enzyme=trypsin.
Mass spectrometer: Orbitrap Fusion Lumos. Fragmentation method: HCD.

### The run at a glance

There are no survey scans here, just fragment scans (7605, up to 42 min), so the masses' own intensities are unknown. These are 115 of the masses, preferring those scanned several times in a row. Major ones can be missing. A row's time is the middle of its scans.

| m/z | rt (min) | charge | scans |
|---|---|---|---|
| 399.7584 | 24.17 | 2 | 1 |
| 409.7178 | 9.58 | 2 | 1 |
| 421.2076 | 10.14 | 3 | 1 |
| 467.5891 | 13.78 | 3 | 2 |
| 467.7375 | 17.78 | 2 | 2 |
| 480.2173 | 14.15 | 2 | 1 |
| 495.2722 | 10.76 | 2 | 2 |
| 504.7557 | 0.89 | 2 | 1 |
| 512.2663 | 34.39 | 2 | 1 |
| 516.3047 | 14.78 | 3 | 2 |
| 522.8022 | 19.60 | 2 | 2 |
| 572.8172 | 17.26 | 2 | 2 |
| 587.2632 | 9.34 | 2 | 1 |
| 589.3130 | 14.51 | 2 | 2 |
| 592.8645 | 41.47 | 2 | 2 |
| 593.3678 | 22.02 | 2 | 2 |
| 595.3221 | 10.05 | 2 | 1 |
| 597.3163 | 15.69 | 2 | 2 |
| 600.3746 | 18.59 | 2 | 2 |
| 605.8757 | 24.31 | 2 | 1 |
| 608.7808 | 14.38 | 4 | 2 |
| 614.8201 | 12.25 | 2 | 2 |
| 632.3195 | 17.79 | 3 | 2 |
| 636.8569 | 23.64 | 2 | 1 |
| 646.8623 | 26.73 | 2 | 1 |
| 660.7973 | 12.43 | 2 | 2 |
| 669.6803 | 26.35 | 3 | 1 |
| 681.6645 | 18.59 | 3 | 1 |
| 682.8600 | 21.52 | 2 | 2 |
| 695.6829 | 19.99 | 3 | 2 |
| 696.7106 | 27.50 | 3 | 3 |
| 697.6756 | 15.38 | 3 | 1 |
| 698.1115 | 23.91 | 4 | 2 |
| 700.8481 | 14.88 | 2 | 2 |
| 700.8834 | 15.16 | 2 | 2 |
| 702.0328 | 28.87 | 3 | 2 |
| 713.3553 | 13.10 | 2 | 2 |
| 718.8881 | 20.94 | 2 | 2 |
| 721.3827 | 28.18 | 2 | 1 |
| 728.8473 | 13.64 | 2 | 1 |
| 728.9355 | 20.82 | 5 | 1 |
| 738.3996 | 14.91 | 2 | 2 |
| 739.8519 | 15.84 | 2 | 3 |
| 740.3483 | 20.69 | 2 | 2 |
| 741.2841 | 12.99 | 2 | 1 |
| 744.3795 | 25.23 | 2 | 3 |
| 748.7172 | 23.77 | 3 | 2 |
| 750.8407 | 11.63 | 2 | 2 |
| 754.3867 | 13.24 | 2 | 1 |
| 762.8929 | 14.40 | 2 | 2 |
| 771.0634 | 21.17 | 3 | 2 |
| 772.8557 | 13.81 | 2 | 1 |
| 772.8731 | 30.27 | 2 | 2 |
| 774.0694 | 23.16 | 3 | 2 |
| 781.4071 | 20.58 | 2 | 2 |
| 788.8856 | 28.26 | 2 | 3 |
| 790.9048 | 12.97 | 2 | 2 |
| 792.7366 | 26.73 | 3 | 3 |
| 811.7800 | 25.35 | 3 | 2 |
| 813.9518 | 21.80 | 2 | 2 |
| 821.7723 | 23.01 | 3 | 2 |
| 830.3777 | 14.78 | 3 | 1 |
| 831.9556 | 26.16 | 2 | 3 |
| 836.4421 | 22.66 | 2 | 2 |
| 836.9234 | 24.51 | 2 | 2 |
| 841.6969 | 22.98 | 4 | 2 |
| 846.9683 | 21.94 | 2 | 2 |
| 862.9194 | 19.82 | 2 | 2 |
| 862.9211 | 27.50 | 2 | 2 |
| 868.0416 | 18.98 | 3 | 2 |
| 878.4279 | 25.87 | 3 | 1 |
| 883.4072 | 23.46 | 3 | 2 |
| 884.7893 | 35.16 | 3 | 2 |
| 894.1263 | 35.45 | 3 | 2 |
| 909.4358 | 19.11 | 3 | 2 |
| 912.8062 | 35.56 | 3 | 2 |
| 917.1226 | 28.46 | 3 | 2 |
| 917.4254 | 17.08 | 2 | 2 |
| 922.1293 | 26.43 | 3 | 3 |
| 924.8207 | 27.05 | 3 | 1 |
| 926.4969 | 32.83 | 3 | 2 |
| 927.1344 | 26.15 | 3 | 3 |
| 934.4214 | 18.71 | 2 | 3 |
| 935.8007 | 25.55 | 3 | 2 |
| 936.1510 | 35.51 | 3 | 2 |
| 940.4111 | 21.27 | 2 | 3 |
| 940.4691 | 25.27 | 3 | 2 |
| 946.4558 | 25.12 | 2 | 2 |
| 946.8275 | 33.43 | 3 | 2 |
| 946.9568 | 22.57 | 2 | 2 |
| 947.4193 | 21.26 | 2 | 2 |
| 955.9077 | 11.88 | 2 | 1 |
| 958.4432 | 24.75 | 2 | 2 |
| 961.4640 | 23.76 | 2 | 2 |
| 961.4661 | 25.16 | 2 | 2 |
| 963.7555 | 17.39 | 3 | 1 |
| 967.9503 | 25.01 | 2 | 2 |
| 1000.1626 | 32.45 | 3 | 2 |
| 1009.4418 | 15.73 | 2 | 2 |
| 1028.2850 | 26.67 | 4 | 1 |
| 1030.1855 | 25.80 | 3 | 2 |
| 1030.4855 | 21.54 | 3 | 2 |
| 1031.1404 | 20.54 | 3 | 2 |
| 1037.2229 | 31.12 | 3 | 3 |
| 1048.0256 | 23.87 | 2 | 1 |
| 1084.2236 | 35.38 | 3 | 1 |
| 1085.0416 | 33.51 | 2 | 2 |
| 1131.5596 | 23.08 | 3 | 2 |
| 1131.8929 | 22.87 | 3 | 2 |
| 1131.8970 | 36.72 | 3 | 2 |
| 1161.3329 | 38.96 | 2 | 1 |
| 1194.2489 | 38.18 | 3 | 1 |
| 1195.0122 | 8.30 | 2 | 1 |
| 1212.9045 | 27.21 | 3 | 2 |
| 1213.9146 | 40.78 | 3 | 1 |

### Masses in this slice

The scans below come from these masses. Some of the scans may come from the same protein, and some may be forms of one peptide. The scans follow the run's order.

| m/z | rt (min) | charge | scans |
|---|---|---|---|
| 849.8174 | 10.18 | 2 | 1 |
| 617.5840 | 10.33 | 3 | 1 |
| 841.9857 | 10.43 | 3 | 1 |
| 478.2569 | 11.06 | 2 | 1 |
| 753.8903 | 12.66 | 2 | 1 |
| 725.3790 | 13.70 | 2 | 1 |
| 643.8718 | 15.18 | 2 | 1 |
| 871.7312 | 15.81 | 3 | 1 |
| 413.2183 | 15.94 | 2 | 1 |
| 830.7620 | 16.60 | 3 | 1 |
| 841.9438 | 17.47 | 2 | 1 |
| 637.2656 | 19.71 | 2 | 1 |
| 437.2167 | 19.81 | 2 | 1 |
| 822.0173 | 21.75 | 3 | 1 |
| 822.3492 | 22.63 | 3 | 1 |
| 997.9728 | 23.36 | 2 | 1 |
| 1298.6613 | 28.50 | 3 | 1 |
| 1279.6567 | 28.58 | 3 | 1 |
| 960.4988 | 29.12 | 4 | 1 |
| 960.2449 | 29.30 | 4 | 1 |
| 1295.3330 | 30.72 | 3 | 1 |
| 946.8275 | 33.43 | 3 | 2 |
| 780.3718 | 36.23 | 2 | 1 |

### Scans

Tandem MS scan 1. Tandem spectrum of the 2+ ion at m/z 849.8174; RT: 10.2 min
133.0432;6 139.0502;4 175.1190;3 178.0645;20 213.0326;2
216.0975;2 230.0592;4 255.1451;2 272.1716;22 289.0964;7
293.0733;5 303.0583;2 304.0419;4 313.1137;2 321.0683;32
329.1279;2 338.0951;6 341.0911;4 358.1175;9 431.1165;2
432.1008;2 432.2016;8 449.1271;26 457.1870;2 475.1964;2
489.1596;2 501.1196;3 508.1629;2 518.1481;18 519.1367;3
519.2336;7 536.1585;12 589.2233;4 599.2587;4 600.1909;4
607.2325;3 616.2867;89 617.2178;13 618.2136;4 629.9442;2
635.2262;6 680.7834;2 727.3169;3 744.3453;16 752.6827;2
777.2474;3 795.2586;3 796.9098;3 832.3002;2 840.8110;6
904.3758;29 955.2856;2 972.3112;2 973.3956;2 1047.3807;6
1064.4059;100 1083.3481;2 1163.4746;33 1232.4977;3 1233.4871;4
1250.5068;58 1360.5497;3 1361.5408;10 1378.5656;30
Assignments: 175.12 [y(1)] | 272.17 [y(2)] | 432.20 [y(3)] | 519.23 [y(4)] | 616.29 [y(5)] | 744.35 [y(6)] | 904.38 [y(7)] | 1064.41 [y(8)] | 1163.47 [y(9)] | 1250.51 [y(10)] | 1378.57 [y(11)] | 321.07 [b(2)] | 449.13 [b(3)] | 536.16 [b(4)] | 635.23 [b(5)] | 795.26 [b(6)] | 955.29 [b(7)] | 1083.35 [b(8)] | 255.15 [y(2)-NH3] | 599.26 [y(5)-NH3] | 727.32 [y(6)-NH3] | 1047.38 [y(8)-NH3] | 1232.50 [y(10)-H2O] | 1233.49 [y(10)-NH3] | 1360.55 [y(11)-H2O] | 1361.54 [y(11)-NH3] | 680.78 [y(11)-H2O++] | 303.06 [b(2)-H2O] | 431.12 [b(3)-H2O] | 432.10 [b(3)-NH3] | 518.15 [b(4)-H2O] | 519.14 [b(4)-NH3] | 617.22 [b(5)-H2O] | 777.25 [b(6)-H2O] | 133.04 [a(1)] | 293.07 [a(2)] | 508.16 [a(4)] | 607.23 [a(5)] | 840.81 [prec-H2O++] | 216.10 [int QS] | 289.10 [int C[Carbamidomethyl]Q] | 475.20 [int C[Carbamidomethyl]QSV]
Candidate peptides:
1) C[Carbamidomethyl]C[Carbamidomethyl]QSVC[Carbamidomethyl]C[Carbamidomethyl]QPSC[Carbamidomethyl]PR, probability 99%

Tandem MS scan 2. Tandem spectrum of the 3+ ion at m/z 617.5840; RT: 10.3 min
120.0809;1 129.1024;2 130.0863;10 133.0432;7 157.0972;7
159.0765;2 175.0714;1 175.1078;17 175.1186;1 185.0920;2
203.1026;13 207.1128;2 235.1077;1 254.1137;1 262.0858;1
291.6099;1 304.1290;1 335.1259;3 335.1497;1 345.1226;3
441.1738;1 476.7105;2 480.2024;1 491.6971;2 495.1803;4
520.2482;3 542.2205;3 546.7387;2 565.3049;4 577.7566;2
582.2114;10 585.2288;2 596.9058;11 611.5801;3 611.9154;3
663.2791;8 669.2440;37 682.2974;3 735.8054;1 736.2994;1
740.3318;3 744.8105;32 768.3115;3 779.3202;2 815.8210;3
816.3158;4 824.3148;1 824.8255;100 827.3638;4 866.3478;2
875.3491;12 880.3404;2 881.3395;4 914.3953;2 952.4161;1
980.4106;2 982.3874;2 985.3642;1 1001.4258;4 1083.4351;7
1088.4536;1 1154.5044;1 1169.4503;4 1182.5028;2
Assignments: 175.12 [y(1)] | 335.15 [y(2)] | 495.18 [y(3)] | 582.21 [y(4)] | 291.61 [y(4)++] | 669.24 [y(5)] | 335.13 [y(5)++] | 768.31 [y(6)] | 985.36 [y(8)] | 1169.45 [y(10)] | 585.23 [y(10)++] | 663.28 [y(11)++] | 744.81 [y(12)++] | 824.83 [y(13)++] | 875.35 [y(14)++] | 203.10 [b(2)] | 682.30 [b(5)] | 1083.44 [b(9)] | 542.22 [b(9)++] | 1182.50 [b(10)] | 735.81 [y(12)-H2O++] | 736.30 [y(12)-NH3++] | 815.82 [y(13)-H2O++] | 816.32 [y(13)-NH3++] | 866.35 [y(14)-H2O++] | 185.09 [b(2)-H2O] | 345.12 [b(3)-H2O] | 175.11 [a(2)] | 1154.50 [a(10)] | 611.58 [prec-H2O+++] | 611.92 [prec-NH3+++] | 129.10 [int GV-CO] | 157.10 [int GV] | 175.07 [int SS] | 262.09 [int TC[Carbamidomethyl]] | 480.20 [int C[Carbamidomethyl]YR] | 133.04 [C(cam) immonium]
Candidate peptides:
1) TTC[Carbamidomethyl]YRPSC[Carbamidomethyl]GVSSC[Carbamidomethyl]C[Carbamidomethyl]R, probability 90%

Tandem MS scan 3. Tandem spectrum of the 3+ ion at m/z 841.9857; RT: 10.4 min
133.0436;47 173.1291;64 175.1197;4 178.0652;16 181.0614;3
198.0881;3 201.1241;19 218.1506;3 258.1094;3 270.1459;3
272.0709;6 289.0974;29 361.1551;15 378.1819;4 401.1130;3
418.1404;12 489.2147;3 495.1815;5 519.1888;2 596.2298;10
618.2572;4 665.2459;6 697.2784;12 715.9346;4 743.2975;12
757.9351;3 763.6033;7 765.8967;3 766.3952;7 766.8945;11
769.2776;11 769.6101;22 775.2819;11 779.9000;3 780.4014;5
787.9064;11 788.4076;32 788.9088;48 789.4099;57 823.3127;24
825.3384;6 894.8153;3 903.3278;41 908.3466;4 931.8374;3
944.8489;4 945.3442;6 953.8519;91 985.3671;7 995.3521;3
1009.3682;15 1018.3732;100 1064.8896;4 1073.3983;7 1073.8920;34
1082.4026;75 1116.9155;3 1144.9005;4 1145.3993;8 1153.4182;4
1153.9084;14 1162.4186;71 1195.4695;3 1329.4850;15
Assignments: 175.12 [y(1)] | 495.18 [y(3)] | 596.23 [y(4)] | 697.28 [y(5)] | 825.34 [y(6)] | 985.37 [y(7)] | 1145.40 [y(8)] | 1329.49 [y(10)] | 665.25 [y(10)++] | 743.30 [y(11)++] | 823.31 [y(12)++] | 903.33 [y(13)++] | 953.85 [y(14)++] | 1018.37 [y(15)++] | 1082.40 [y(16)++] | 1162.42 [y(17)++] | 775.28 [y(17)+++] | 201.12 [b(2)] | 361.16 [b(3)] | 489.21 [b(4)] | 618.26 [b(5)] | 1195.47 [b(9)] | 894.82 [y(13)-NH3++] | 944.85 [y(14)-H2O++] | 945.34 [y(14)-NH3++] | 1009.37 [y(15)-H2O++] | 1073.40 [y(16)-H2O++] | 1073.89 [y(16)-NH3++] | 1153.42 [y(17)-H2O++] | 1153.91 [y(17)-NH3++] | 173.13 [a(2)] | 258.11 [int QE] | 289.10 [int C[Carbamidomethyl]Q] | 418.14 [int C[Carbamidomethyl]QE] | 519.19 [int C[Carbamidomethyl]QET] | 133.04 [C(cam) immonium]
Candidate peptides:
1) SLC[Carbamidomethyl]QETC[Carbamidomethyl]C[Carbamidomethyl]RPSC[Carbamidomethyl]C[Carbamidomethyl]QTTC[Carbamidomethyl]C[Carbamidomethyl]R, probability 99%

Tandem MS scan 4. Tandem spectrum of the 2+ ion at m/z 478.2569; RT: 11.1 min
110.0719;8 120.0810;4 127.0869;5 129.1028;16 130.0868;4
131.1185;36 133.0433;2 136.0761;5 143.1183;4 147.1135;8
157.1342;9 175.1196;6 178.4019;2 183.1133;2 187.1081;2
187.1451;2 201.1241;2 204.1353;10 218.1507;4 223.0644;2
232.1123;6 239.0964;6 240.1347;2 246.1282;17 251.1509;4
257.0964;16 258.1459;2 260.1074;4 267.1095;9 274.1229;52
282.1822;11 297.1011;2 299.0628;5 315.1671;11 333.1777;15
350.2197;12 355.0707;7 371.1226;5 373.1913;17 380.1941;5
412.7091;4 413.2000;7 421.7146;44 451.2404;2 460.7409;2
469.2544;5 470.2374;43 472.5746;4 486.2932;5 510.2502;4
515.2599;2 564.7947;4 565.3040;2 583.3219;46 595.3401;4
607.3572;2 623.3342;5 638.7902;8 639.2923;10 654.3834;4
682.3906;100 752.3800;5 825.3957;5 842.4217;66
Assignments: 147.11 [y(1)] | 204.14 [y(2)] | 333.18 [y(3)] | 583.32 [y(5)] | 373.19 [b(3)] | 510.25 [b(4)] | 623.33 [b(5)] | 752.38 [b(6)] | 129.10 [y(1)-H2O] | 130.09 [y(1)-NH3] | 187.11 [y(2)-NH3] | 315.17 [y(3)-H2O] | 565.30 [y(5)-H2O] | 595.34 [a(5)] | 469.25 [prec-H2O++] | 380.19 [int HLE] | 110.07 [H immonium] | 120.08 [F immonium]
Candidate peptides:
1) QFPHLEGK, probability 95%

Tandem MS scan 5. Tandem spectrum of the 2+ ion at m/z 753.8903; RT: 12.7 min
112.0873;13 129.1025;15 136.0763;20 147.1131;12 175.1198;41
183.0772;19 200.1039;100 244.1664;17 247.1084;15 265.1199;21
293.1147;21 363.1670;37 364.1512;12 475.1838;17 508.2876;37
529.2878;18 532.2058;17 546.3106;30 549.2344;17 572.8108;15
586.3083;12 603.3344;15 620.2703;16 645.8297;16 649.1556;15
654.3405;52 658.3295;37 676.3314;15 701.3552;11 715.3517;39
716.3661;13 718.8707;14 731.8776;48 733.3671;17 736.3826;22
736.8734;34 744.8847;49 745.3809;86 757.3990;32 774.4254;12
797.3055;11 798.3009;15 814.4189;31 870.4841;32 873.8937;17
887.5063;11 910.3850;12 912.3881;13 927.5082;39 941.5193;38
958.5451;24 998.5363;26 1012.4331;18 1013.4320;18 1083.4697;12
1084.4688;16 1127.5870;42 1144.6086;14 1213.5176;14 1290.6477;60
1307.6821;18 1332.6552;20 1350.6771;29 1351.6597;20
Assignments: 175.12 [y(1)] | 546.31 [y(4)] | 774.43 [y(6)] | 887.51 [y(7)] | 958.55 [y(8)] | 1144.61 [y(9)] | 572.81 [y(9)++] | 1307.68 [y(10)] | 654.34 [y(10)++] | 200.10 [b(2)] | 363.17 [b(3)] | 549.23 [b(4)] | 620.27 [b(5)] | 1332.66 [b(11)] | 529.29 [y(4)-NH3] | 658.33 [y(5)-NH3] | 757.40 [y(6)-NH3] | 870.48 [y(7)-NH3] | 941.52 [y(8)-NH3] | 1127.59 [y(9)-NH3] | 1290.65 [y(10)-NH3] | 645.83 [y(10)-NH3++] | 183.08 [b(2)-NH3] | 532.21 [b(4)-NH3] | 715.35 [b(6)-H2O] | 814.42 [b(7)-H2O] | 744.88 [prec-H2O++] | 745.38 [prec-NH3++] | 112.09 [R-NH3 immonium] | 136.08 [Y immonium]
Candidate peptides:
1) AQYE[Carbamidomethyl]ALVETNRR, probability 90%

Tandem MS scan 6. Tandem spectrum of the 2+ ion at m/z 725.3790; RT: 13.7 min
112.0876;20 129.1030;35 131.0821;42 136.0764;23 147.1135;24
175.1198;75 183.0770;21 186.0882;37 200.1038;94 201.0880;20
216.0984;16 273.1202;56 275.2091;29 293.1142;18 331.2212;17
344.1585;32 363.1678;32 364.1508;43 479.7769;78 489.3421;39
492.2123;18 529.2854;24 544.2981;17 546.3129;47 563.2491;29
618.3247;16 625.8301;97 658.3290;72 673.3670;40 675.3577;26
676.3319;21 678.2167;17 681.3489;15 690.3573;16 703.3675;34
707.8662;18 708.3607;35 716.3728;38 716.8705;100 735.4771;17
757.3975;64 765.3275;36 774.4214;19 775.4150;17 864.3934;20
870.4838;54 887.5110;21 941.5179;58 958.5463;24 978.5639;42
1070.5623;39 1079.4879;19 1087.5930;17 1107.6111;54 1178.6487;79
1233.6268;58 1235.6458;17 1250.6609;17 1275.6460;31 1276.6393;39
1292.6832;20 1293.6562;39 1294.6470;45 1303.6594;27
Relative to scan 5, the neutral mass is about 57.02 Da lighter. Shared peaks include scan 5's b(2), b(3), y(1), y(4), y(6), y(7) and y(8). Shifted by that mass, divided by the ion's charge: scan 5's b(4) to 492.21, b(5) to 563.25, b(11) to 1275.65, y(9) to 1087.59, y(9)++ to 544.30.
Assignments: 175.12 [y(1)] | 331.22 [y(2)] | 546.31 [y(4)] | 675.36 [y(5)] | 774.42 [y(6)] | 887.51 [y(7)] | 958.55 [y(8)] | 479.78 [y(8)++] | 1087.59 [y(9)] | 544.30 [y(9)++] | 1250.66 [y(10)] | 625.83 [y(10)++] | 200.10 [b(2)] | 363.17 [b(3)] | 492.21 [b(4)] | 563.25 [b(5)] | 676.33 [b(6)] | 1275.65 [b(11)] | 529.29 [y(4)-NH3] | 870.48 [y(7)-NH3] | 941.52 [y(8)-NH3] | 1070.56 [y(9)-NH3] | 1233.63 [y(10)-NH3] | 681.35 [y(11)-NH3++] | 183.08 [b(2)-NH3] | 757.40 [b(7)-H2O] | 716.37 [prec-H2O++] | 716.87 [prec-NH3++] | 201.09 [int EA] | 216.10 [int TN] | 293.11 [int YE] | 364.15 [int YEA] | 112.09 [R-NH3 immonium] | 136.08 [Y immonium] | 1276.64 [b(11) isotope]
Candidate peptides:
1) AQYEALVETNRR, probability 99%

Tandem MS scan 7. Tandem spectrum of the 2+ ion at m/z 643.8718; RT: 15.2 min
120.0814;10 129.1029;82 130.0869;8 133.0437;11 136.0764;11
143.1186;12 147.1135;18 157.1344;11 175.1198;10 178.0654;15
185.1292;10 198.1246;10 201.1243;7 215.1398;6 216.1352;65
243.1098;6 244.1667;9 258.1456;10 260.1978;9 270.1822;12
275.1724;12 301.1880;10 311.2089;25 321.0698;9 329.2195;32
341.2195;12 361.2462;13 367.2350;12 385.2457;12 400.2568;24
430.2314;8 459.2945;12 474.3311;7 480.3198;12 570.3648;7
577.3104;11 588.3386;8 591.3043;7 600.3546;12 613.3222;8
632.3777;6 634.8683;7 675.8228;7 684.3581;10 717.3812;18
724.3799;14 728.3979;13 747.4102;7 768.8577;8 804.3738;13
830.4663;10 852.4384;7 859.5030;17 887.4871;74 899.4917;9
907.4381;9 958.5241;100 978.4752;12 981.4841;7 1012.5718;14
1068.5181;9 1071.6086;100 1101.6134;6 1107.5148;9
Assignments: 147.11 [y(1)] | 275.17 [y(2)] | 459.29 [y(4)] | 588.34 [y(5)] | 717.38 [y(6)] | 830.47 [y(7)] | 887.49 [y(8)] | 958.52 [y(9)] | 1071.61 [y(10)] | 600.35 [y(11)++] | 216.14 [b(2)] | 329.22 [b(3)] | 400.26 [b(4)] | 570.36 [b(6)] | 899.49 [b(9)] | 1012.57 [b(10)] | 129.10 [y(1)-H2O] | 130.09 [y(1)-NH3] | 258.15 [y(2)-NH3] | 198.12 [b(2)-H2O] | 311.21 [b(3)-H2O] | 634.87 [prec-H2O++] | 157.13 [int LA-CO] | 185.13 [int LA]
Candidate peptides:
1) SKLAGLEEALQK, probability 99%
Likely co-fragmented peptide: C[Carbamidomethyl]C[Carbamidomethyl]AADDKEAC[Carbamidomethyl]FAVEGPK/3 at m/z 643.27, with 244.17 [y(2)] | 301.19 [y(3)] | 321.07 [b(2)] | 430.23 [y(4)] | 747.41 [y(7)] | 907.44 [y(8)] | 978.48 [y(9)] | 1107.51 [y(10)]

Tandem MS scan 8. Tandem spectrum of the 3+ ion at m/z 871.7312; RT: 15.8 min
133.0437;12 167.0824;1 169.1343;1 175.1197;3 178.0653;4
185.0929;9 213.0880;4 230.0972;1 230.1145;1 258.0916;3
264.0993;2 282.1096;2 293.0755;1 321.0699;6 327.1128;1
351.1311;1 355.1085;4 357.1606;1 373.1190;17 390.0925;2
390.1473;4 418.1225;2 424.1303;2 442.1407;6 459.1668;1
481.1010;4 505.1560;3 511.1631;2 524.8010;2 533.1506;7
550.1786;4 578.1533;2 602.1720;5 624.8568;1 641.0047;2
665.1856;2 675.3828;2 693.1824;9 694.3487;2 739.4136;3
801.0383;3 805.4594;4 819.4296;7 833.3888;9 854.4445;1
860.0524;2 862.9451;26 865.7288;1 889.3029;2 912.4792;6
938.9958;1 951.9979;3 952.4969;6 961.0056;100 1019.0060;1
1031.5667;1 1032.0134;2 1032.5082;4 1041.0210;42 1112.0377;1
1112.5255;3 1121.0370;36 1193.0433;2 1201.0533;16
Assignments: 805.46 [y(7)] | 961.01 [y(17)++] | 1041.02 [y(18)++] | 1121.04 [y(19)++] | 1201.05 [y(20)++] | 801.04 [y(20)+++] | 833.39 [y(21)+++] | 213.09 [b(2)] | 373.12 [b(3)] | 533.15 [b(4)] | 693.18 [b(5)] | 952.00 [y(17)-H2O++] | 952.50 [y(17)-NH3++] | 1032.01 [y(18)-H2O++] | 1032.51 [y(18)-NH3++] | 1112.04 [y(19)-H2O++] | 1112.53 [y(19)-NH3++] | 355.11 [b(3)-H2O] | 185.09 [a(2)] | 505.16 [a(4)] | 665.19 [a(5)] | 865.73 [prec-H2O+++] | 230.10 [int PC[Carbamidomethyl]-CO] | 230.11 [int QT] | 258.09 [int PC[Carbamidomethyl]] | 293.08 [int C[Carbamidomethyl]C[Carbamidomethyl]-CO] | 321.07 [int C[Carbamidomethyl]C[Carbamidomethyl]] | 390.15 [int C[Carbamidomethyl]QT] | 418.12 [int PC[Carbamidomethyl]C[Carbamidomethyl]] | 481.10 [int C[Carbamidomethyl]C[Carbamidomethyl]C[Carbamidomethyl]] | 578.15 [int PC[Carbamidomethyl]C[Carbamidomethyl]C[Carbamidomethyl]] | 133.04 [C(cam) immonium]
Candidate peptides:
1) DPC[Carbamidomethyl]C[Carbamidomethyl]C[Carbamidomethyl]RPVSC[Carbamidomethyl]QTTVSRPVTFVS, probability 40%
2) DPC[Carbamidomethyl]C[Carbamidomethyl]C[Carbamidomethyl]PRVSC[Carbamidomethyl]QTTVSRPVTFVS, probability 20%
The order of two neighbouring residues is in doubt.

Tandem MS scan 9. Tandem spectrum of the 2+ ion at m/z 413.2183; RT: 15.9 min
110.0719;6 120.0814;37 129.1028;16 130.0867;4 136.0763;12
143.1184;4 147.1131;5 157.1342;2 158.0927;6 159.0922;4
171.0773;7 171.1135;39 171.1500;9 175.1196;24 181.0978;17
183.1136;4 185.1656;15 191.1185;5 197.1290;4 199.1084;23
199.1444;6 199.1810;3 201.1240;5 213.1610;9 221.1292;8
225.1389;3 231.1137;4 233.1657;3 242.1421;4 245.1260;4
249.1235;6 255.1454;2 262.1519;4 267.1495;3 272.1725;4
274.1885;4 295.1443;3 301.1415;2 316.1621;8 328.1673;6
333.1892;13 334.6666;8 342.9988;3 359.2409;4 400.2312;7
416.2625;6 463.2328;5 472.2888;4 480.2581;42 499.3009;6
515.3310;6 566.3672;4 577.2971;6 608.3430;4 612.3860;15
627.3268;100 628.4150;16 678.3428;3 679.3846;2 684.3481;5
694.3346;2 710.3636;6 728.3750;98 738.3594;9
Assignments: 175.12 [y(1)] | 262.15 [y(2)] | 333.19 [y(3)] | 480.26 [y(4)] | 627.33 [y(5)] | 728.38 [y(6)] | 199.11 [b(2)] | 158.09 [y(1)-NH3] | 245.13 [y(2)-NH3] | 316.16 [y(3)-NH3] | 463.23 [y(4)-NH3] | 710.36 [y(6)-H2O] | 181.10 [b(2)-H2O] | 328.17 [b(3)-H2O] | 171.11 [a(2)] | 221.13 [int TF-CO] | 231.11 [int TF-H2O] | 249.12 [int TF] | 267.15 [int FF-CO] | 295.14 [int FF] | 120.08 [F immonium]
Candidate peptides:
1) PTFFASR, probability 99%

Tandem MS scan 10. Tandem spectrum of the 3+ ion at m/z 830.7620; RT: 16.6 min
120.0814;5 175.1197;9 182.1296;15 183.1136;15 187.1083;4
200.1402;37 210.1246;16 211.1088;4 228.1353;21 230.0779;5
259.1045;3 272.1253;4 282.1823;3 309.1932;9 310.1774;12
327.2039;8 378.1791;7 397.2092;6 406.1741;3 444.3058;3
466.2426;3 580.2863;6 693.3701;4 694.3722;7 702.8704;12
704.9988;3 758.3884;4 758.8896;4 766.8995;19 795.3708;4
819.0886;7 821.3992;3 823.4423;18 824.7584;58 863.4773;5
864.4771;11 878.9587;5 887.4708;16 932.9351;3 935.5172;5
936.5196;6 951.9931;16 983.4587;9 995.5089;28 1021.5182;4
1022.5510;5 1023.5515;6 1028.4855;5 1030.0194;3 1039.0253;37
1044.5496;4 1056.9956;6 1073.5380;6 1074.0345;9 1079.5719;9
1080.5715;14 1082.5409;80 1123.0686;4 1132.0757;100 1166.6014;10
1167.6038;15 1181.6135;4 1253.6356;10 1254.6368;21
Assignments: 175.12 [y(1)] | 444.31 [y(3)] | 702.87 [y(11)++] | 766.90 [y(12)++] | 823.44 [y(13)++] | 887.47 [y(14)++] | 951.99 [y(15)++] | 995.51 [y(16)++] | 1039.03 [y(17)++] | 1082.54 [y(18)++] | 1132.08 [y(19)++] | 1181.61 [y(20)++] | 228.14 [b(2)] | 327.20 [b(3)] | 758.39 [y(12)-NH3++] | 878.96 [y(14)-NH3++] | 1030.02 [y(17)-H2O++] | 1073.54 [y(18)-H2O++] | 1074.03 [y(18)-NH3++] | 1123.07 [y(19)-H2O++] | 210.12 [b(2)-H2O] | 211.11 [b(2)-NH3] | 309.19 [b(3)-H2O] | 310.18 [b(3)-NH3] | 397.21 [b(4)-NH3] | 200.14 [a(2)] | 824.76 [prec-H2O+++] | 187.11 [int VS] | 758.89 [y(12)-NH3++ isotope]
Candidate peptides:
1) QVVSSSEQLQSC[Carbamidomethyl]QTEIIELRR, probability 99%

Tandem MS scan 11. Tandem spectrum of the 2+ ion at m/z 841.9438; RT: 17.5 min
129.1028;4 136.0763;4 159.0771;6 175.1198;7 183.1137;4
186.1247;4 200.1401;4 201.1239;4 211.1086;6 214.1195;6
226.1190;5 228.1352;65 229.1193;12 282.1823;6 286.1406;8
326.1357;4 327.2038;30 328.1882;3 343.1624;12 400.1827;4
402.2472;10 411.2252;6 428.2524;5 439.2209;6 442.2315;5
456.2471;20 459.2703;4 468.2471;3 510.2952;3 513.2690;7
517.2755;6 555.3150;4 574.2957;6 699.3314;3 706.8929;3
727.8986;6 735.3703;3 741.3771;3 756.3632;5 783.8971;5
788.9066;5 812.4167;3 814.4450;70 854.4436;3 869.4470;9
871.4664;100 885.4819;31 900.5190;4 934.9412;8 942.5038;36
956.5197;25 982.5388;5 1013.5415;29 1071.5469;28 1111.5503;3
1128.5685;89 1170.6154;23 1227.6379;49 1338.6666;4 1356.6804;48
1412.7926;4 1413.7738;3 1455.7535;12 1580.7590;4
Assignments: 175.12 [y(1)] | 402.25 [y(3)] | 574.30 [y(4)] | 871.47 [y(7)] | 942.50 [y(8)] | 1013.54 [y(9)] | 1128.57 [y(10)] | 1227.64 [y(11)] | 1356.68 [y(12)] | 1455.75 [y(13)] | 228.14 [b(2)] | 327.20 [b(3)] | 456.25 [b(4)] | 555.32 [b(5)] | 741.38 [b(7)] | 812.42 [b(8)] | 854.44 [y(7)-NH3] | 1111.55 [y(10)-NH3] | 1338.67 [y(12)-H2O] | 211.11 [b(2)-NH3] | 439.22 [b(4)-NH3] | 200.14 [a(2)] | 428.25 [a(4)] | 183.11 [int TV-H2O] | 186.12 [int NV-CO] | 201.12 [int TV] | 214.12 [int NV] | 229.12 [int VE] | 286.14 [int D[Carbamidomethyl]L] | 328.19 [int VEV] | 343.16 [int NVE] | 400.18 [int D[Carbamidomethyl]LN] | 442.23 [int NVEV]
Candidate peptides:
1) LNVEVDAAPTVD[Carbamidomethyl]LNR, probability 65%

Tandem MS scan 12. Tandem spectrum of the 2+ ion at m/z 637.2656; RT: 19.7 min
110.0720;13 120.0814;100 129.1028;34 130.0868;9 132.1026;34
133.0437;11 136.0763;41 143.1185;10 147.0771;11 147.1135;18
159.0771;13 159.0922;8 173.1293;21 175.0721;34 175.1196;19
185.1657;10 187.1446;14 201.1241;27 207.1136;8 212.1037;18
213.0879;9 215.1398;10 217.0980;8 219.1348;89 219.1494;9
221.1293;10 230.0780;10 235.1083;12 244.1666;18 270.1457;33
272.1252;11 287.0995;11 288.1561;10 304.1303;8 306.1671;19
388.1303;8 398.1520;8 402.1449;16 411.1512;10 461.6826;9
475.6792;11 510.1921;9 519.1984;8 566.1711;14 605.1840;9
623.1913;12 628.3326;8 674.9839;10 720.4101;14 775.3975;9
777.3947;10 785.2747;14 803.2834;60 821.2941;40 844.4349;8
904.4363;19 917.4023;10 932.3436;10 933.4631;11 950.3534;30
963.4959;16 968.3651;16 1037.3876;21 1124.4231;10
Assignments: 132.10 [y(1)] | 219.13 [y(2)] | 306.17 [y(3)] | 159.08 [b(2)] | 566.17 [b(5)] | 623.19 [b(6)] | 821.29 [b(8)] | 968.37 [b(9)] | 201.12 [y(2)-H2O] | 288.16 [y(3)-H2O] | 388.13 [b(4)-H2O] | 605.18 [b(6)-H2O] | 803.28 [b(8)-H2O] | 950.35 [b(9)-H2O] | 1037.39 [b(10)-H2O] | 1124.42 [b(11)-H2O] | 147.08 [int SS-CO] | 175.07 [int SS] | 207.11 [int FS-CO] | 217.10 [int FS-H2O] | 235.11 [int FS] | 120.08 [F immonium] | 133.04 [C(cam) immonium]
Candidate peptides:
1) TGSC[Carbamidomethyl]C[Carbamidomethyl]GPTFSSL, probability 99%

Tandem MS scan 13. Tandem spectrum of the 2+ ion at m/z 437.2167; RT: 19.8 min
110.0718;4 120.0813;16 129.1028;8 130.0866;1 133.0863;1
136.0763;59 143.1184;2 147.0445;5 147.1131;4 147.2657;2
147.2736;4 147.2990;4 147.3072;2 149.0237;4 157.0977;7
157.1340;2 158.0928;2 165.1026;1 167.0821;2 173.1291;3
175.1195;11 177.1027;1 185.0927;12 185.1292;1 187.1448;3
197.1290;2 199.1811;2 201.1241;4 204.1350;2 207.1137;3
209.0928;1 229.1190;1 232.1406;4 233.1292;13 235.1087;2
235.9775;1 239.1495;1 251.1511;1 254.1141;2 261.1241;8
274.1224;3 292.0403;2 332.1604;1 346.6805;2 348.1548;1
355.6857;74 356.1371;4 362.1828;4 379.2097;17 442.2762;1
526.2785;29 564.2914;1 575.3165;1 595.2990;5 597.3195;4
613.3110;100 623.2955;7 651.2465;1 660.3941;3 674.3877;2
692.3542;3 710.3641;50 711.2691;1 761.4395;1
Assignments: 175.12 [y(1)] | 232.14 [y(2)] | 379.21 [y(3)] | 526.28 [y(4)] | 613.31 [y(5)] | 710.36 [y(6)] | 355.69 [y(6)++] | 261.12 [b(2)] | 348.15 [b(3)] | 158.09 [y(1)-NH3] | 362.18 [y(3)-NH3] | 595.30 [y(5)-H2O] | 692.35 [y(6)-H2O] | 346.68 [y(6)-H2O++] | 233.13 [a(2)] | 157.10 [int PS-CO] | 167.08 [int PS-H2O] | 185.09 [int PS] | 207.11 [int SF-CO] | 235.11 [int SF] | 332.16 [int PSF] | 120.08 [F immonium] | 136.08 [Y immonium]
Candidate peptides:
1) YPSFFGR, probability 99%

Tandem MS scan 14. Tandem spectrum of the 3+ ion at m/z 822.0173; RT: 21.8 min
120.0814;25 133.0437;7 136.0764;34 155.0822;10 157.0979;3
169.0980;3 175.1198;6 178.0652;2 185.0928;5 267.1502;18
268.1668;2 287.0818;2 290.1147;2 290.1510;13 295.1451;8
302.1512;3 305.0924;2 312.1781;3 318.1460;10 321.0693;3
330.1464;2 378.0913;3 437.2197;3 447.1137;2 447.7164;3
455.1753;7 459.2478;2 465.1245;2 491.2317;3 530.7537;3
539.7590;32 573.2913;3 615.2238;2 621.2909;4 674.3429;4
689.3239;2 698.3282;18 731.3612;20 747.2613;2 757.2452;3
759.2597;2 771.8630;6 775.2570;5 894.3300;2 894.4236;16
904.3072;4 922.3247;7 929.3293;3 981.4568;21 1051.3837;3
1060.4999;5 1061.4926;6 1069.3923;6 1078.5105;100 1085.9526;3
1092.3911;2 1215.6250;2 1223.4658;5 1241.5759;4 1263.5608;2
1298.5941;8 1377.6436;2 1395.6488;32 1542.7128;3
Assignments: 175.12 [y(1)] | 312.18 [y(2)] | 459.25 [y(3)] | 573.29 [y(4)] | 674.34 [y(5)] | 731.36 [y(6)] | 894.42 [y(7)] | 447.72 [y(7)++] | 981.46 [y(8)] | 491.23 [y(8)++] | 1078.51 [y(9)] | 539.76 [y(9)++] | 1241.58 [y(10)] | 621.29 [y(10)++] | 1298.59 [y(11)] | 1395.65 [y(12)] | 698.33 [y(12)++] | 1542.71 [y(13)] | 771.86 [y(13)++] | 295.15 [b(2)] | 455.18 [b(3)] | 759.26 [b(6)] | 922.32 [b(7)] | 1069.39 [b(8)] | 1223.47 [b(10)] | 1060.50 [y(9)-H2O] | 1061.49 [y(9)-NH3] | 530.75 [y(9)-H2O++] | 1377.64 [y(12)-H2O] | 689.32 [y(12)-H2O++] | 904.31 [b(7)-H2O] | 1051.38 [b(8)-H2O] | 267.15 [a(2)] | 894.33 [a(7)] | 155.08 [int PG] | 157.10 [int PS-CO] | 185.09 [int PS] | 287.08 [int C[Carbamidomethyl]GS-H2O] | 302.15 [int FPG] | 305.09 [int C[Carbamidomethyl]GS] | 318.15 [int PGY] | 321.07 [int C[Carbamidomethyl]C[Carbamidomethyl]] | 378.09 [int C[Carbamidomethyl]C[Carbamidomethyl]G] | 465.12 [int C[Carbamidomethyl]C[Carbamidomethyl]GS] | 120.08 [F immonium] | 133.04 [C(cam) immonium] | 136.08 [Y immonium]
Candidate peptides:
1) FFC[Carbamidomethyl]C[Carbamidomethyl]GSYFPGYPSYGTNFHR, probability 99%

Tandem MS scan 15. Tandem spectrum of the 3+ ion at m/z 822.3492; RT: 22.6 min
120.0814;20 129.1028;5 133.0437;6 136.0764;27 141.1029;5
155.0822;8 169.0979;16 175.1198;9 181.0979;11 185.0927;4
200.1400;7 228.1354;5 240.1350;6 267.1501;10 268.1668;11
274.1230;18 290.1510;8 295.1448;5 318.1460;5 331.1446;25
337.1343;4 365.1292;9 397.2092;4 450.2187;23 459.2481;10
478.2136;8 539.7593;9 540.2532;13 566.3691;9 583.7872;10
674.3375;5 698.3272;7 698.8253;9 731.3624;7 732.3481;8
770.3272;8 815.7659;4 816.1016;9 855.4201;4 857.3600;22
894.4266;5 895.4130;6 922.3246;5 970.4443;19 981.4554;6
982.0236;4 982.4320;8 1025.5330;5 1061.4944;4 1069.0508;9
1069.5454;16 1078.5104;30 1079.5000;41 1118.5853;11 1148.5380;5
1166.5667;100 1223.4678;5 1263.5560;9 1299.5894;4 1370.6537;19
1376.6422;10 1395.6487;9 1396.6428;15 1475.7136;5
Against scan 14, the neutral mass is about 1.00 Da heavier. Recurring here: that scan's b(2), b(7), b(10), y(1) and y(3). Moved by the same mass, divided by the ion's charge: scan 14's y(6) to 732.35, y(7) to 895.41, y(8) to 982.43, y(9) to 1079.50, y(9)++ to 540.25.
Assignments: 175.12 [y(1)] | 459.25 [y(3)] | 732.35 [y(6)] | 895.41 [y(7)] | 982.43 [y(8)] | 1079.50 [y(9)] | 540.25 [y(9)++] | 1299.59 [y(11)] | 1396.64 [y(12)] | 698.83 [y(12)++] | 295.14 [b(2)] | 922.32 [b(7)] | 1223.47 [b(10)] | 1061.49 [y(9)-H2O] | 267.15 [a(2)] | 318.15 [int PGY] | 120.08 [F immonium] | 133.04 [C(cam) immonium] | 136.08 [Y immonium]
Candidate peptides:
1) FFC[Carbamidomethyl]C[Carbamidomethyl]GSYFPGYPSYGTN[Deamidated]FHR, probability 60%
2) FFC[Carbamidomethyl]C[Carbamidomethyl]GSYFPGYPSYGTNFHR selected as M+1, probability 5%
The 1 Da shift has two readings: isotope or deamidation.

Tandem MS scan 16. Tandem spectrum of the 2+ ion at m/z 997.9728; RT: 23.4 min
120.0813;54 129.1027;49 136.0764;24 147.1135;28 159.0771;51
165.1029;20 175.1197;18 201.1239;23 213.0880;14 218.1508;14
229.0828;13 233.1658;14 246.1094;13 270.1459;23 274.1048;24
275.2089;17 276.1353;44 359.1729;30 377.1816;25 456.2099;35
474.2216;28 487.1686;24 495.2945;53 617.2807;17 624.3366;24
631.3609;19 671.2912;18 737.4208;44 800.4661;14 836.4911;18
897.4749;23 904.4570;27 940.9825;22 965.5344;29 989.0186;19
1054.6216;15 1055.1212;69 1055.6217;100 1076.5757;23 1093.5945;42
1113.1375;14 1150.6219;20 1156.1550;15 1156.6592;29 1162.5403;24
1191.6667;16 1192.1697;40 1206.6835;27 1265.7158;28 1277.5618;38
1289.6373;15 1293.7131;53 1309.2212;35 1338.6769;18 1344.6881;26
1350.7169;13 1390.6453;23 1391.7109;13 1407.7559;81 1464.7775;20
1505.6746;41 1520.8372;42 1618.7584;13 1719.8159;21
Assignments: 147.11 [y(1)] | 218.15 [y(2)] | 631.36 [y(5)] | 904.46 [y(8)] | 1162.54 [y(10)] | 1277.56 [y(11)] | 1390.65 [y(12)] | 1505.67 [y(13)] | 1618.76 [y(14)] | 1719.82 [y(15)] | 276.14 [b(2)] | 377.18 [b(3)] | 129.10 [y(1)-H2O] | 201.12 [y(2)-NH3] | 359.17 [b(3)-H2O] | 274.10 [int GTD] | 120.08 [F immonium]
Candidate peptides:
1) FQTIDLDEEGTDNWLAK, probability 99%

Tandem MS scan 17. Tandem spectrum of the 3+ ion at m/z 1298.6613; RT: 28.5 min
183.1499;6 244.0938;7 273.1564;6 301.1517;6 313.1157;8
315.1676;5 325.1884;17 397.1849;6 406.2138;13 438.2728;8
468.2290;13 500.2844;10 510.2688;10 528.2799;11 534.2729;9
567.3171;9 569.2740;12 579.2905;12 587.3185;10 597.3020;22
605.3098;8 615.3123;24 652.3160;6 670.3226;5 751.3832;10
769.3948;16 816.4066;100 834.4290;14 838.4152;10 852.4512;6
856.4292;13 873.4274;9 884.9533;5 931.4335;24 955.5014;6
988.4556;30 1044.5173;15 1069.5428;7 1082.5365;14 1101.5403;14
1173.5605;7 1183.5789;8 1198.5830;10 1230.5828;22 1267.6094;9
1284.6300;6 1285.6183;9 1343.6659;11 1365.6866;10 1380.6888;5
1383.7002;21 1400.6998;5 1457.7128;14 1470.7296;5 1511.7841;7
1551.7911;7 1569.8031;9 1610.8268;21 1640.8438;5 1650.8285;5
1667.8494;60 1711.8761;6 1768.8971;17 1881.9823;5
Assignments: 406.21 [y(3)] | 534.27 [y(4)] | 605.31 [y(5)] | 816.41 [y(7)] | 931.43 [y(8)] | 1044.52 [y(9)] | 1230.58 [y(10)] | 1343.67 [y(11)] | 1457.71 [y(12)] | 1667.85 [y(14)] | 834.43 [y(14)++] | 1768.90 [y(15)] | 884.95 [y(15)++] | 1881.98 [y(16)] | 301.15 [b(4)] | 528.28 [b(7)] | 615.31 [b(8)] | 1082.54 [b(12)] | 1183.58 [b(13)] | 1284.63 [b(14)] | 1383.70 [b(15)] | 1470.73 [b(16)] | 1569.80 [b(17)] | 1650.83 [y(14)-NH3] | 397.18 [b(6)-H2O] | 510.27 [b(7)-H2O] | 597.30 [b(8)-H2O] | 1365.69 [b(15)-H2O] | 1551.79 [b(17)-H2O] | 273.16 [a(4)] | 500.28 [a(7)] | 587.32 [a(8)] | 244.09 [int NE] | 315.17 [int GGLS] | 325.19 [int PLN] | 438.27 [int PLNL] | 468.23 [int PPC[Carbamidomethyl]I] | 569.27 [int PPC[Carbamidomethyl]IT] | 670.32 [int PPC[Carbamidomethyl]ITT]
Candidate peptides:
1) SGGVGGLSPPC[Carbamidomethyl]ITTVSVNESLLTPLNLE[Carbamidomethyl]IDPNAQC[Carbamidomethyl]VK, probability 35%
2) SGGVGGLSPPC[Carbamidomethyl]ITTVSVNESLLTPLNLEID[Carbamidomethyl]PNAQC[Carbamidomethyl]VK, probability 35%
Too few site-determining ions to place the modification firmly.

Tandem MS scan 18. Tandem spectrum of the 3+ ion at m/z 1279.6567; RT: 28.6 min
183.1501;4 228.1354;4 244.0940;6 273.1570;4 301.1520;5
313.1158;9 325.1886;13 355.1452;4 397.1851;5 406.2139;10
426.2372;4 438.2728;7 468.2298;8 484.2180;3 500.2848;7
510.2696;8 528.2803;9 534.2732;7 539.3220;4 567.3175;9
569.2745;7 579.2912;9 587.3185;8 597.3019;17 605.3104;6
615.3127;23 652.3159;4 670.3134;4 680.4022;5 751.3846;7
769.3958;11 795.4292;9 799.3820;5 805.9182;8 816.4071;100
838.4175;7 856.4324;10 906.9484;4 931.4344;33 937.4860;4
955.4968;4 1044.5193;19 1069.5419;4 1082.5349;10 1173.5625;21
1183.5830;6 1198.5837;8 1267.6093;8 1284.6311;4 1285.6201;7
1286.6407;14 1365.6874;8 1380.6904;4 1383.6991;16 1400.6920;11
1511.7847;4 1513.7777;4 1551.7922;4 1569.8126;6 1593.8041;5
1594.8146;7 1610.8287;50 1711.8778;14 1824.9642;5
Assignments: 406.21 [y(3)] | 534.27 [y(4)] | 605.31 [y(5)] | 816.41 [y(7)] | 931.43 [y(8)] | 1044.52 [y(9)] | 1173.56 [y(10)] | 1286.64 [y(11)] | 1400.69 [y(12)] | 1513.78 [y(13)] | 1610.83 [y(14)] | 805.92 [y(14)++] | 1711.88 [y(15)] | 1824.96 [y(16)] | 301.15 [b(4)] | 528.28 [b(7)] | 615.31 [b(8)] | 1082.53 [b(12)] | 1183.58 [b(13)] | 1284.63 [b(14)] | 1383.70 [b(15)] | 1569.81 [b(17)] | 799.38 [y(7)-NH3] | 1593.80 [y(14)-NH3] | 397.19 [b(6)-H2O] | 510.27 [b(7)-H2O] | 597.30 [b(8)-H2O] | 1365.69 [b(15)-H2O] | 1551.79 [b(17)-H2O] | 273.16 [a(4)] | 500.28 [a(7)] | 587.32 [a(8)] | 228.14 [int LN] | 244.09 [int NE] | 325.19 [int PLN] | 355.15 [int PPC[Carbamidomethyl]] | 426.24 [int TPLN] | 438.27 [int PLNL] | 468.23 [int PPC[Carbamidomethyl]I] | 567.32 [int PLNLE] | 569.27 [int PPC[Carbamidomethyl]IT] | 680.40 [int PLNLEI] | 1594.81 [y(14)-NH3 isotope]
Candidate peptides:
1) SGGVGGLSPPC[Carbamidomethyl]ITTVSVNESLLTPLNLEIDPNAQC[Carbamidomethyl]VK, probability 99%

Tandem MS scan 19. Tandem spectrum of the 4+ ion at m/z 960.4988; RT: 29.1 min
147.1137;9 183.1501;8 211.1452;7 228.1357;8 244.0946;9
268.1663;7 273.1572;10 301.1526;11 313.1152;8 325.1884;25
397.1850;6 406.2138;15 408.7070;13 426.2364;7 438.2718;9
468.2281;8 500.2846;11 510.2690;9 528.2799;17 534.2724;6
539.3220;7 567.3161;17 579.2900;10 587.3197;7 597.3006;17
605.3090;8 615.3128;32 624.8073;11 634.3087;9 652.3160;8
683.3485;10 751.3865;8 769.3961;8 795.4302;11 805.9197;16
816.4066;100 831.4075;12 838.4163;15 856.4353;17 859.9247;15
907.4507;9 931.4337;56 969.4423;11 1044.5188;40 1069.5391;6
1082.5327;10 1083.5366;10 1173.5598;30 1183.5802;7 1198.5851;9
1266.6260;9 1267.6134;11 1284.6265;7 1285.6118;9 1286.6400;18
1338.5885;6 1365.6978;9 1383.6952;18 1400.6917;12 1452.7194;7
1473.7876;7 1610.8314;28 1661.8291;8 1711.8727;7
Assignments: 147.11 [y(1)] | 406.21 [y(3)] | 534.27 [y(4)] | 605.31 [y(5)] | 816.41 [y(7)] | 408.71 [y(7)++] | 931.43 [y(8)] | 1044.52 [y(9)] | 1173.56 [y(10)] | 1286.64 [y(11)] | 1400.69 [y(12)] | 1610.83 [y(14)] | 805.92 [y(14)++] | 1711.87 [y(15)] | 856.44 [y(15)++] | 301.15 [b(4)] | 528.28 [b(7)] | 615.31 [b(8)] | 969.44 [b(11)] | 1082.53 [b(12)] | 1183.58 [b(13)] | 1284.63 [b(14)] | 1383.70 [b(15)] | 397.19 [b(6)-H2O] | 510.27 [b(7)-H2O] | 597.30 [b(8)-H2O] | 1266.63 [b(14)-H2O] | 1365.70 [b(15)-H2O] | 1452.72 [b(16)-H2O] | 273.16 [a(4)] | 500.28 [a(7)] | 587.32 [a(8)] | 183.15 [int PL-CO] | 211.15 [int PL] | 228.14 [int LN] | 244.09 [int NE] | 325.19 [int PLN] | 426.24 [int TPLN] | 438.27 [int PLNL] | 468.23 [int PPC[Carbamidomethyl]I] | 567.32 [int PLNLE] | 1083.54 [b(12) isotope]
Candidate peptides:
1) SGGVGGLSPPC[Carbamidomethyl]ITTVSVNESLLTPLNLEIDPNAQC[Carbamidomethyl]VK selected as M+2, probability 95%

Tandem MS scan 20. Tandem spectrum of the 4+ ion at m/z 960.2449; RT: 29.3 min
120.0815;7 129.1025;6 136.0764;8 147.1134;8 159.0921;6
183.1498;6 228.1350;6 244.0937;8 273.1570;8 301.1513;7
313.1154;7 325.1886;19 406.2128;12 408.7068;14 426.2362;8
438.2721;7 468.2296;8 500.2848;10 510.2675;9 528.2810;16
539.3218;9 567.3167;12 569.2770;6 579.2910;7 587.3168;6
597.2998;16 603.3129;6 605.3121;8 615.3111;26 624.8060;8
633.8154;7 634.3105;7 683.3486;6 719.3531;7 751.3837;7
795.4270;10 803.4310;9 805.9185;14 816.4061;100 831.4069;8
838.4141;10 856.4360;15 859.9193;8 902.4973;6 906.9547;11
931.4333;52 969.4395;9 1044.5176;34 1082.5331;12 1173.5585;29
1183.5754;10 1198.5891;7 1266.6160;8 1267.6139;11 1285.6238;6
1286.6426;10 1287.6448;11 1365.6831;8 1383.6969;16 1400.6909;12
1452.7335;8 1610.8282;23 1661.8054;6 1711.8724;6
Assignments: 147.11 [y(1)] | 406.21 [y(3)] | 605.31 [y(5)] | 719.35 [y(6)] | 816.41 [y(7)] | 408.71 [y(7)++] | 931.43 [y(8)] | 1044.52 [y(9)] | 1173.56 [y(10)] | 1286.64 [y(11)] | 1400.69 [y(12)] | 1610.83 [y(14)] | 805.92 [y(14)++] | 1711.87 [y(15)] | 856.44 [y(15)++] | 301.15 [b(4)] | 528.28 [b(7)] | 615.31 [b(8)] | 1082.53 [b(12)] | 1183.58 [b(13)] | 1383.70 [b(15)] | 129.10 [y(1)-H2O] | 510.27 [b(7)-H2O] | 597.30 [b(8)-H2O] | 1266.62 [b(14)-H2O] | 1365.68 [b(15)-H2O] | 273.16 [a(4)] | 500.28 [a(7)] | 587.32 [a(8)] | 228.14 [int LN] | 244.09 [int NE] | 325.19 [int PLN] | 426.24 [int TPLN] | 438.27 [int PLNL] | 468.23 [int PPC[Carbamidomethyl]I] | 567.32 [int PLNLE] | 569.28 [int PPC[Carbamidomethyl]IT] | 1267.61 [b(14)-H2O isotope] | 1287.64 [y(11) isotope]
Candidate peptides:
1) SGGVGGLSPPC[Carbamidomethyl]ITTVSVNESLLTPLNLEIDPNAQC[Carbamidomethyl]VK selected as M+1, probability 90%
2) SGGVGGLSPPC[Carbamidomethyl]ITTVSVN[Deamidated]ESLLTPLNLEIDPNAQC[Carbamidomethyl]VK, probability 5%
The 1 Da shift has two readings: isotope or deamidation.

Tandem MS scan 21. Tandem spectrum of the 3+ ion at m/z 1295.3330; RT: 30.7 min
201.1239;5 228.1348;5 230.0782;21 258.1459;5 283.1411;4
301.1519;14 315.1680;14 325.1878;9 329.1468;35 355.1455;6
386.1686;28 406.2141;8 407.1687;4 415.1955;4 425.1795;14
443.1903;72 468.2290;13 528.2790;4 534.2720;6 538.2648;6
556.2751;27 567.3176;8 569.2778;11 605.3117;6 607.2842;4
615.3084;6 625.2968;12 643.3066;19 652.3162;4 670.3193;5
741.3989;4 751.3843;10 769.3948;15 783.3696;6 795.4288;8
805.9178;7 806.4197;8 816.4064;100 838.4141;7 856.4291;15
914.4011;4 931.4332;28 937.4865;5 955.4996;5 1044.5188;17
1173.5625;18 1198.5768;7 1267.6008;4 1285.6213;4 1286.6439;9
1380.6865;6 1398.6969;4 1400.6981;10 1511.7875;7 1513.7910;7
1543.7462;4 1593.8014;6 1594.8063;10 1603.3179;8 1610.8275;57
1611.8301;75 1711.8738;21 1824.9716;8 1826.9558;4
Assignments: no ion series assigned
Candidate peptides: unassigned

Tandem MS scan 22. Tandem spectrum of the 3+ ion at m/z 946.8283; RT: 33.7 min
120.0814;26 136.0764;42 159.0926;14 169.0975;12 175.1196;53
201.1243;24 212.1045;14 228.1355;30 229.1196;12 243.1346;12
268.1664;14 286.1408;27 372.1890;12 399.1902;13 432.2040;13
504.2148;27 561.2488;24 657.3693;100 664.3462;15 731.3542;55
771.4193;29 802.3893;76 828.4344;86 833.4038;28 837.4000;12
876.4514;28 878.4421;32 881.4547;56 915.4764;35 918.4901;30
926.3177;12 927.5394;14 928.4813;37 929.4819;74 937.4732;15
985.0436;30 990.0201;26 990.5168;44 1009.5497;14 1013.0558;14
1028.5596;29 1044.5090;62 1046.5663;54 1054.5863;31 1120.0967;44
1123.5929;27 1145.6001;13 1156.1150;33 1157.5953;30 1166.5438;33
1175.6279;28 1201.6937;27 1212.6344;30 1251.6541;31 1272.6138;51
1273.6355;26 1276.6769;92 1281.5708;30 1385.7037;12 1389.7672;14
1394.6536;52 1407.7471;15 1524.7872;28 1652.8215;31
Assignments: 175.12 [y(1)] | 657.37 [y(6)] | 771.42 [y(7)] | 828.43 [y(8)] | 929.48 [y(9)] | 1044.51 [y(10)] | 1157.60 [y(11)] | 1272.61 [y(12)] | 1385.70 [y(13)] | 372.19 [b(4)] | 120.08 [F immonium] | 136.08 [Y immonium]
Candidate peptides:
1) GNSLLNFVLGTYTAIDLDTGNPATNVR selected as M+2, probability 85%

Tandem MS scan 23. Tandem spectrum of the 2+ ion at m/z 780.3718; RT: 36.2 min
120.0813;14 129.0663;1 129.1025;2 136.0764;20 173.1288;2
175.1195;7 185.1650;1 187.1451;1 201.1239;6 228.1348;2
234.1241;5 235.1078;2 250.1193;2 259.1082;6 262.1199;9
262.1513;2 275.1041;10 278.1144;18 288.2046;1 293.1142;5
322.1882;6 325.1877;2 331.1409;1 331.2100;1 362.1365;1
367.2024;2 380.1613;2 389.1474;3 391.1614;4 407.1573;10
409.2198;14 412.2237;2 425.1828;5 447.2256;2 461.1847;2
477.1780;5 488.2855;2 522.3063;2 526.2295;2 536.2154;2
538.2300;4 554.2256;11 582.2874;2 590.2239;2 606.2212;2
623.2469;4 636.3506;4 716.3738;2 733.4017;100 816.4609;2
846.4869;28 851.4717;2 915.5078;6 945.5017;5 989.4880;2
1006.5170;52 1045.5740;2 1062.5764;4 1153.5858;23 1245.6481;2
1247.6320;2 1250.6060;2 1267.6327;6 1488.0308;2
Assignments: 175.12 [y(1)] | 322.19 [y(2)] | 409.22 [y(3)] | 522.31 [y(4)] | 636.35 [y(5)] | 733.40 [y(6)] | 367.20 [y(6)++] | 846.49 [y(7)] | 1006.52 [y(8)] | 1153.59 [y(9)] | 1267.63 [y(10)] | 293.11 [b(2)] | 407.16 [b(3)] | 554.23 [b(4)] | 716.37 [y(6)-NH3] | 989.49 [y(8)-NH3] | 1250.61 [y(10)-NH3] | 275.10 [b(2)-H2O] | 389.15 [b(3)-H2O] | 536.22 [b(4)-H2O] | 526.23 [a(4)] | 173.13 [int LS-CO] | 201.12 [int LS] | 228.13 [int NL] | 234.12 [int NF-CO] | 235.11 [int SF] | 250.12 [int YN-CO] | 262.12 [int NF] | 278.11 [int YN] | 325.19 [int LPN] | 412.22 [int PNLS] | 425.18 [int YNF] | 120.08 [F immonium] | 136.08 [Y immonium]
Candidate peptides:
1) [Acetyl]-SYNFC[Carbamidomethyl]LPNLSFR, probability 99%

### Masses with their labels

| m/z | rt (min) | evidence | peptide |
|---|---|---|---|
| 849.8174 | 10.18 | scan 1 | C[Carbamidomethyl]C[Carbamidomethyl]QSVC[Carbamidomethyl]C[Carbamidomethyl]QPSC[Carbamidomethyl]PR |
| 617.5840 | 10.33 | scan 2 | TTC[Carbamidomethyl]YRPSC[Carbamidomethyl]GVSSC[Carbamidomethyl]C[Carbamidomethyl]R |
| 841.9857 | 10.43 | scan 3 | SLC[Carbamidomethyl]QETC[Carbamidomethyl]C[Carbamidomethyl]RPSC[Carbamidomethyl]C[Carbamidomethyl]QTTC[Carbamidomethyl]C[Carbamidomethyl]R |
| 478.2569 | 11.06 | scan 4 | QFPHLEGK |
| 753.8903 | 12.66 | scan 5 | AQYE[Carbamidomethyl]ALVETNRR |
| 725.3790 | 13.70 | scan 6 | AQYEALVETNRR |
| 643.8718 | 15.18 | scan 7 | SKLAGLEEALQK |
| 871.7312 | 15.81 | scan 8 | DPC[Carbamidomethyl]C[Carbamidomethyl]C[Carbamidomethyl]RPVSC[Carbamidomethyl]QTTVSRPVTFVS (only a guess) |
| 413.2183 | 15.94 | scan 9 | PTFFASR |
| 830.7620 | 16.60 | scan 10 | QVVSSSEQLQSC[Carbamidomethyl]QTEIIELRR |
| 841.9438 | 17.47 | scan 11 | LNVEVDAAPTVD[Carbamidomethyl]LNR (uncertain) |
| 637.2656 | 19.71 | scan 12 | TGSC[Carbamidomethyl]C[Carbamidomethyl]GPTFSSL |
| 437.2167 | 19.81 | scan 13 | YPSFFGR |
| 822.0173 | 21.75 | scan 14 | FFC[Carbamidomethyl]C[Carbamidomethyl]GSYFPGYPSYGTNFHR |
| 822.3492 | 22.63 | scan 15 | FFC[Carbamidomethyl]C[Carbamidomethyl]GSYFPGYPSYGTN[Deamidated]FHR (uncertain) |
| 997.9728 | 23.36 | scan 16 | FQTIDLDEEGTDNWLAK |
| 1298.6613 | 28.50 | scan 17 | SGGVGGLSPPC[Carbamidomethyl]ITTVSVNESLLTPLNLE[Carbamidomethyl]IDPNAQC[Carbamidomethyl]VK (only a guess) |
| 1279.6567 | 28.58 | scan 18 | SGGVGGLSPPC[Carbamidomethyl]ITTVSVNESLLTPLNLEIDPNAQC[Carbamidomethyl]VK |
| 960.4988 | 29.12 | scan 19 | SGGVGGLSPPC[Carbamidomethyl]ITTVSVNESLLTPLNLEIDPNAQC[Carbamidomethyl]VK selected as M+2 |
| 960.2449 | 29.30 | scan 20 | SGGVGGLSPPC[Carbamidomethyl]ITTVSVNESLLTPLNLEIDPNAQC[Carbamidomethyl]VK selected as M+1 |
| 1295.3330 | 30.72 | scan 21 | unknown |
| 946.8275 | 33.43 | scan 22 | GNSLLNFVLGTYTAIDLDTGNPATNVR selected as M+2 |
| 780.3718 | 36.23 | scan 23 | [Acetyl]-SYNFC[Carbamidomethyl]LPNLSFR |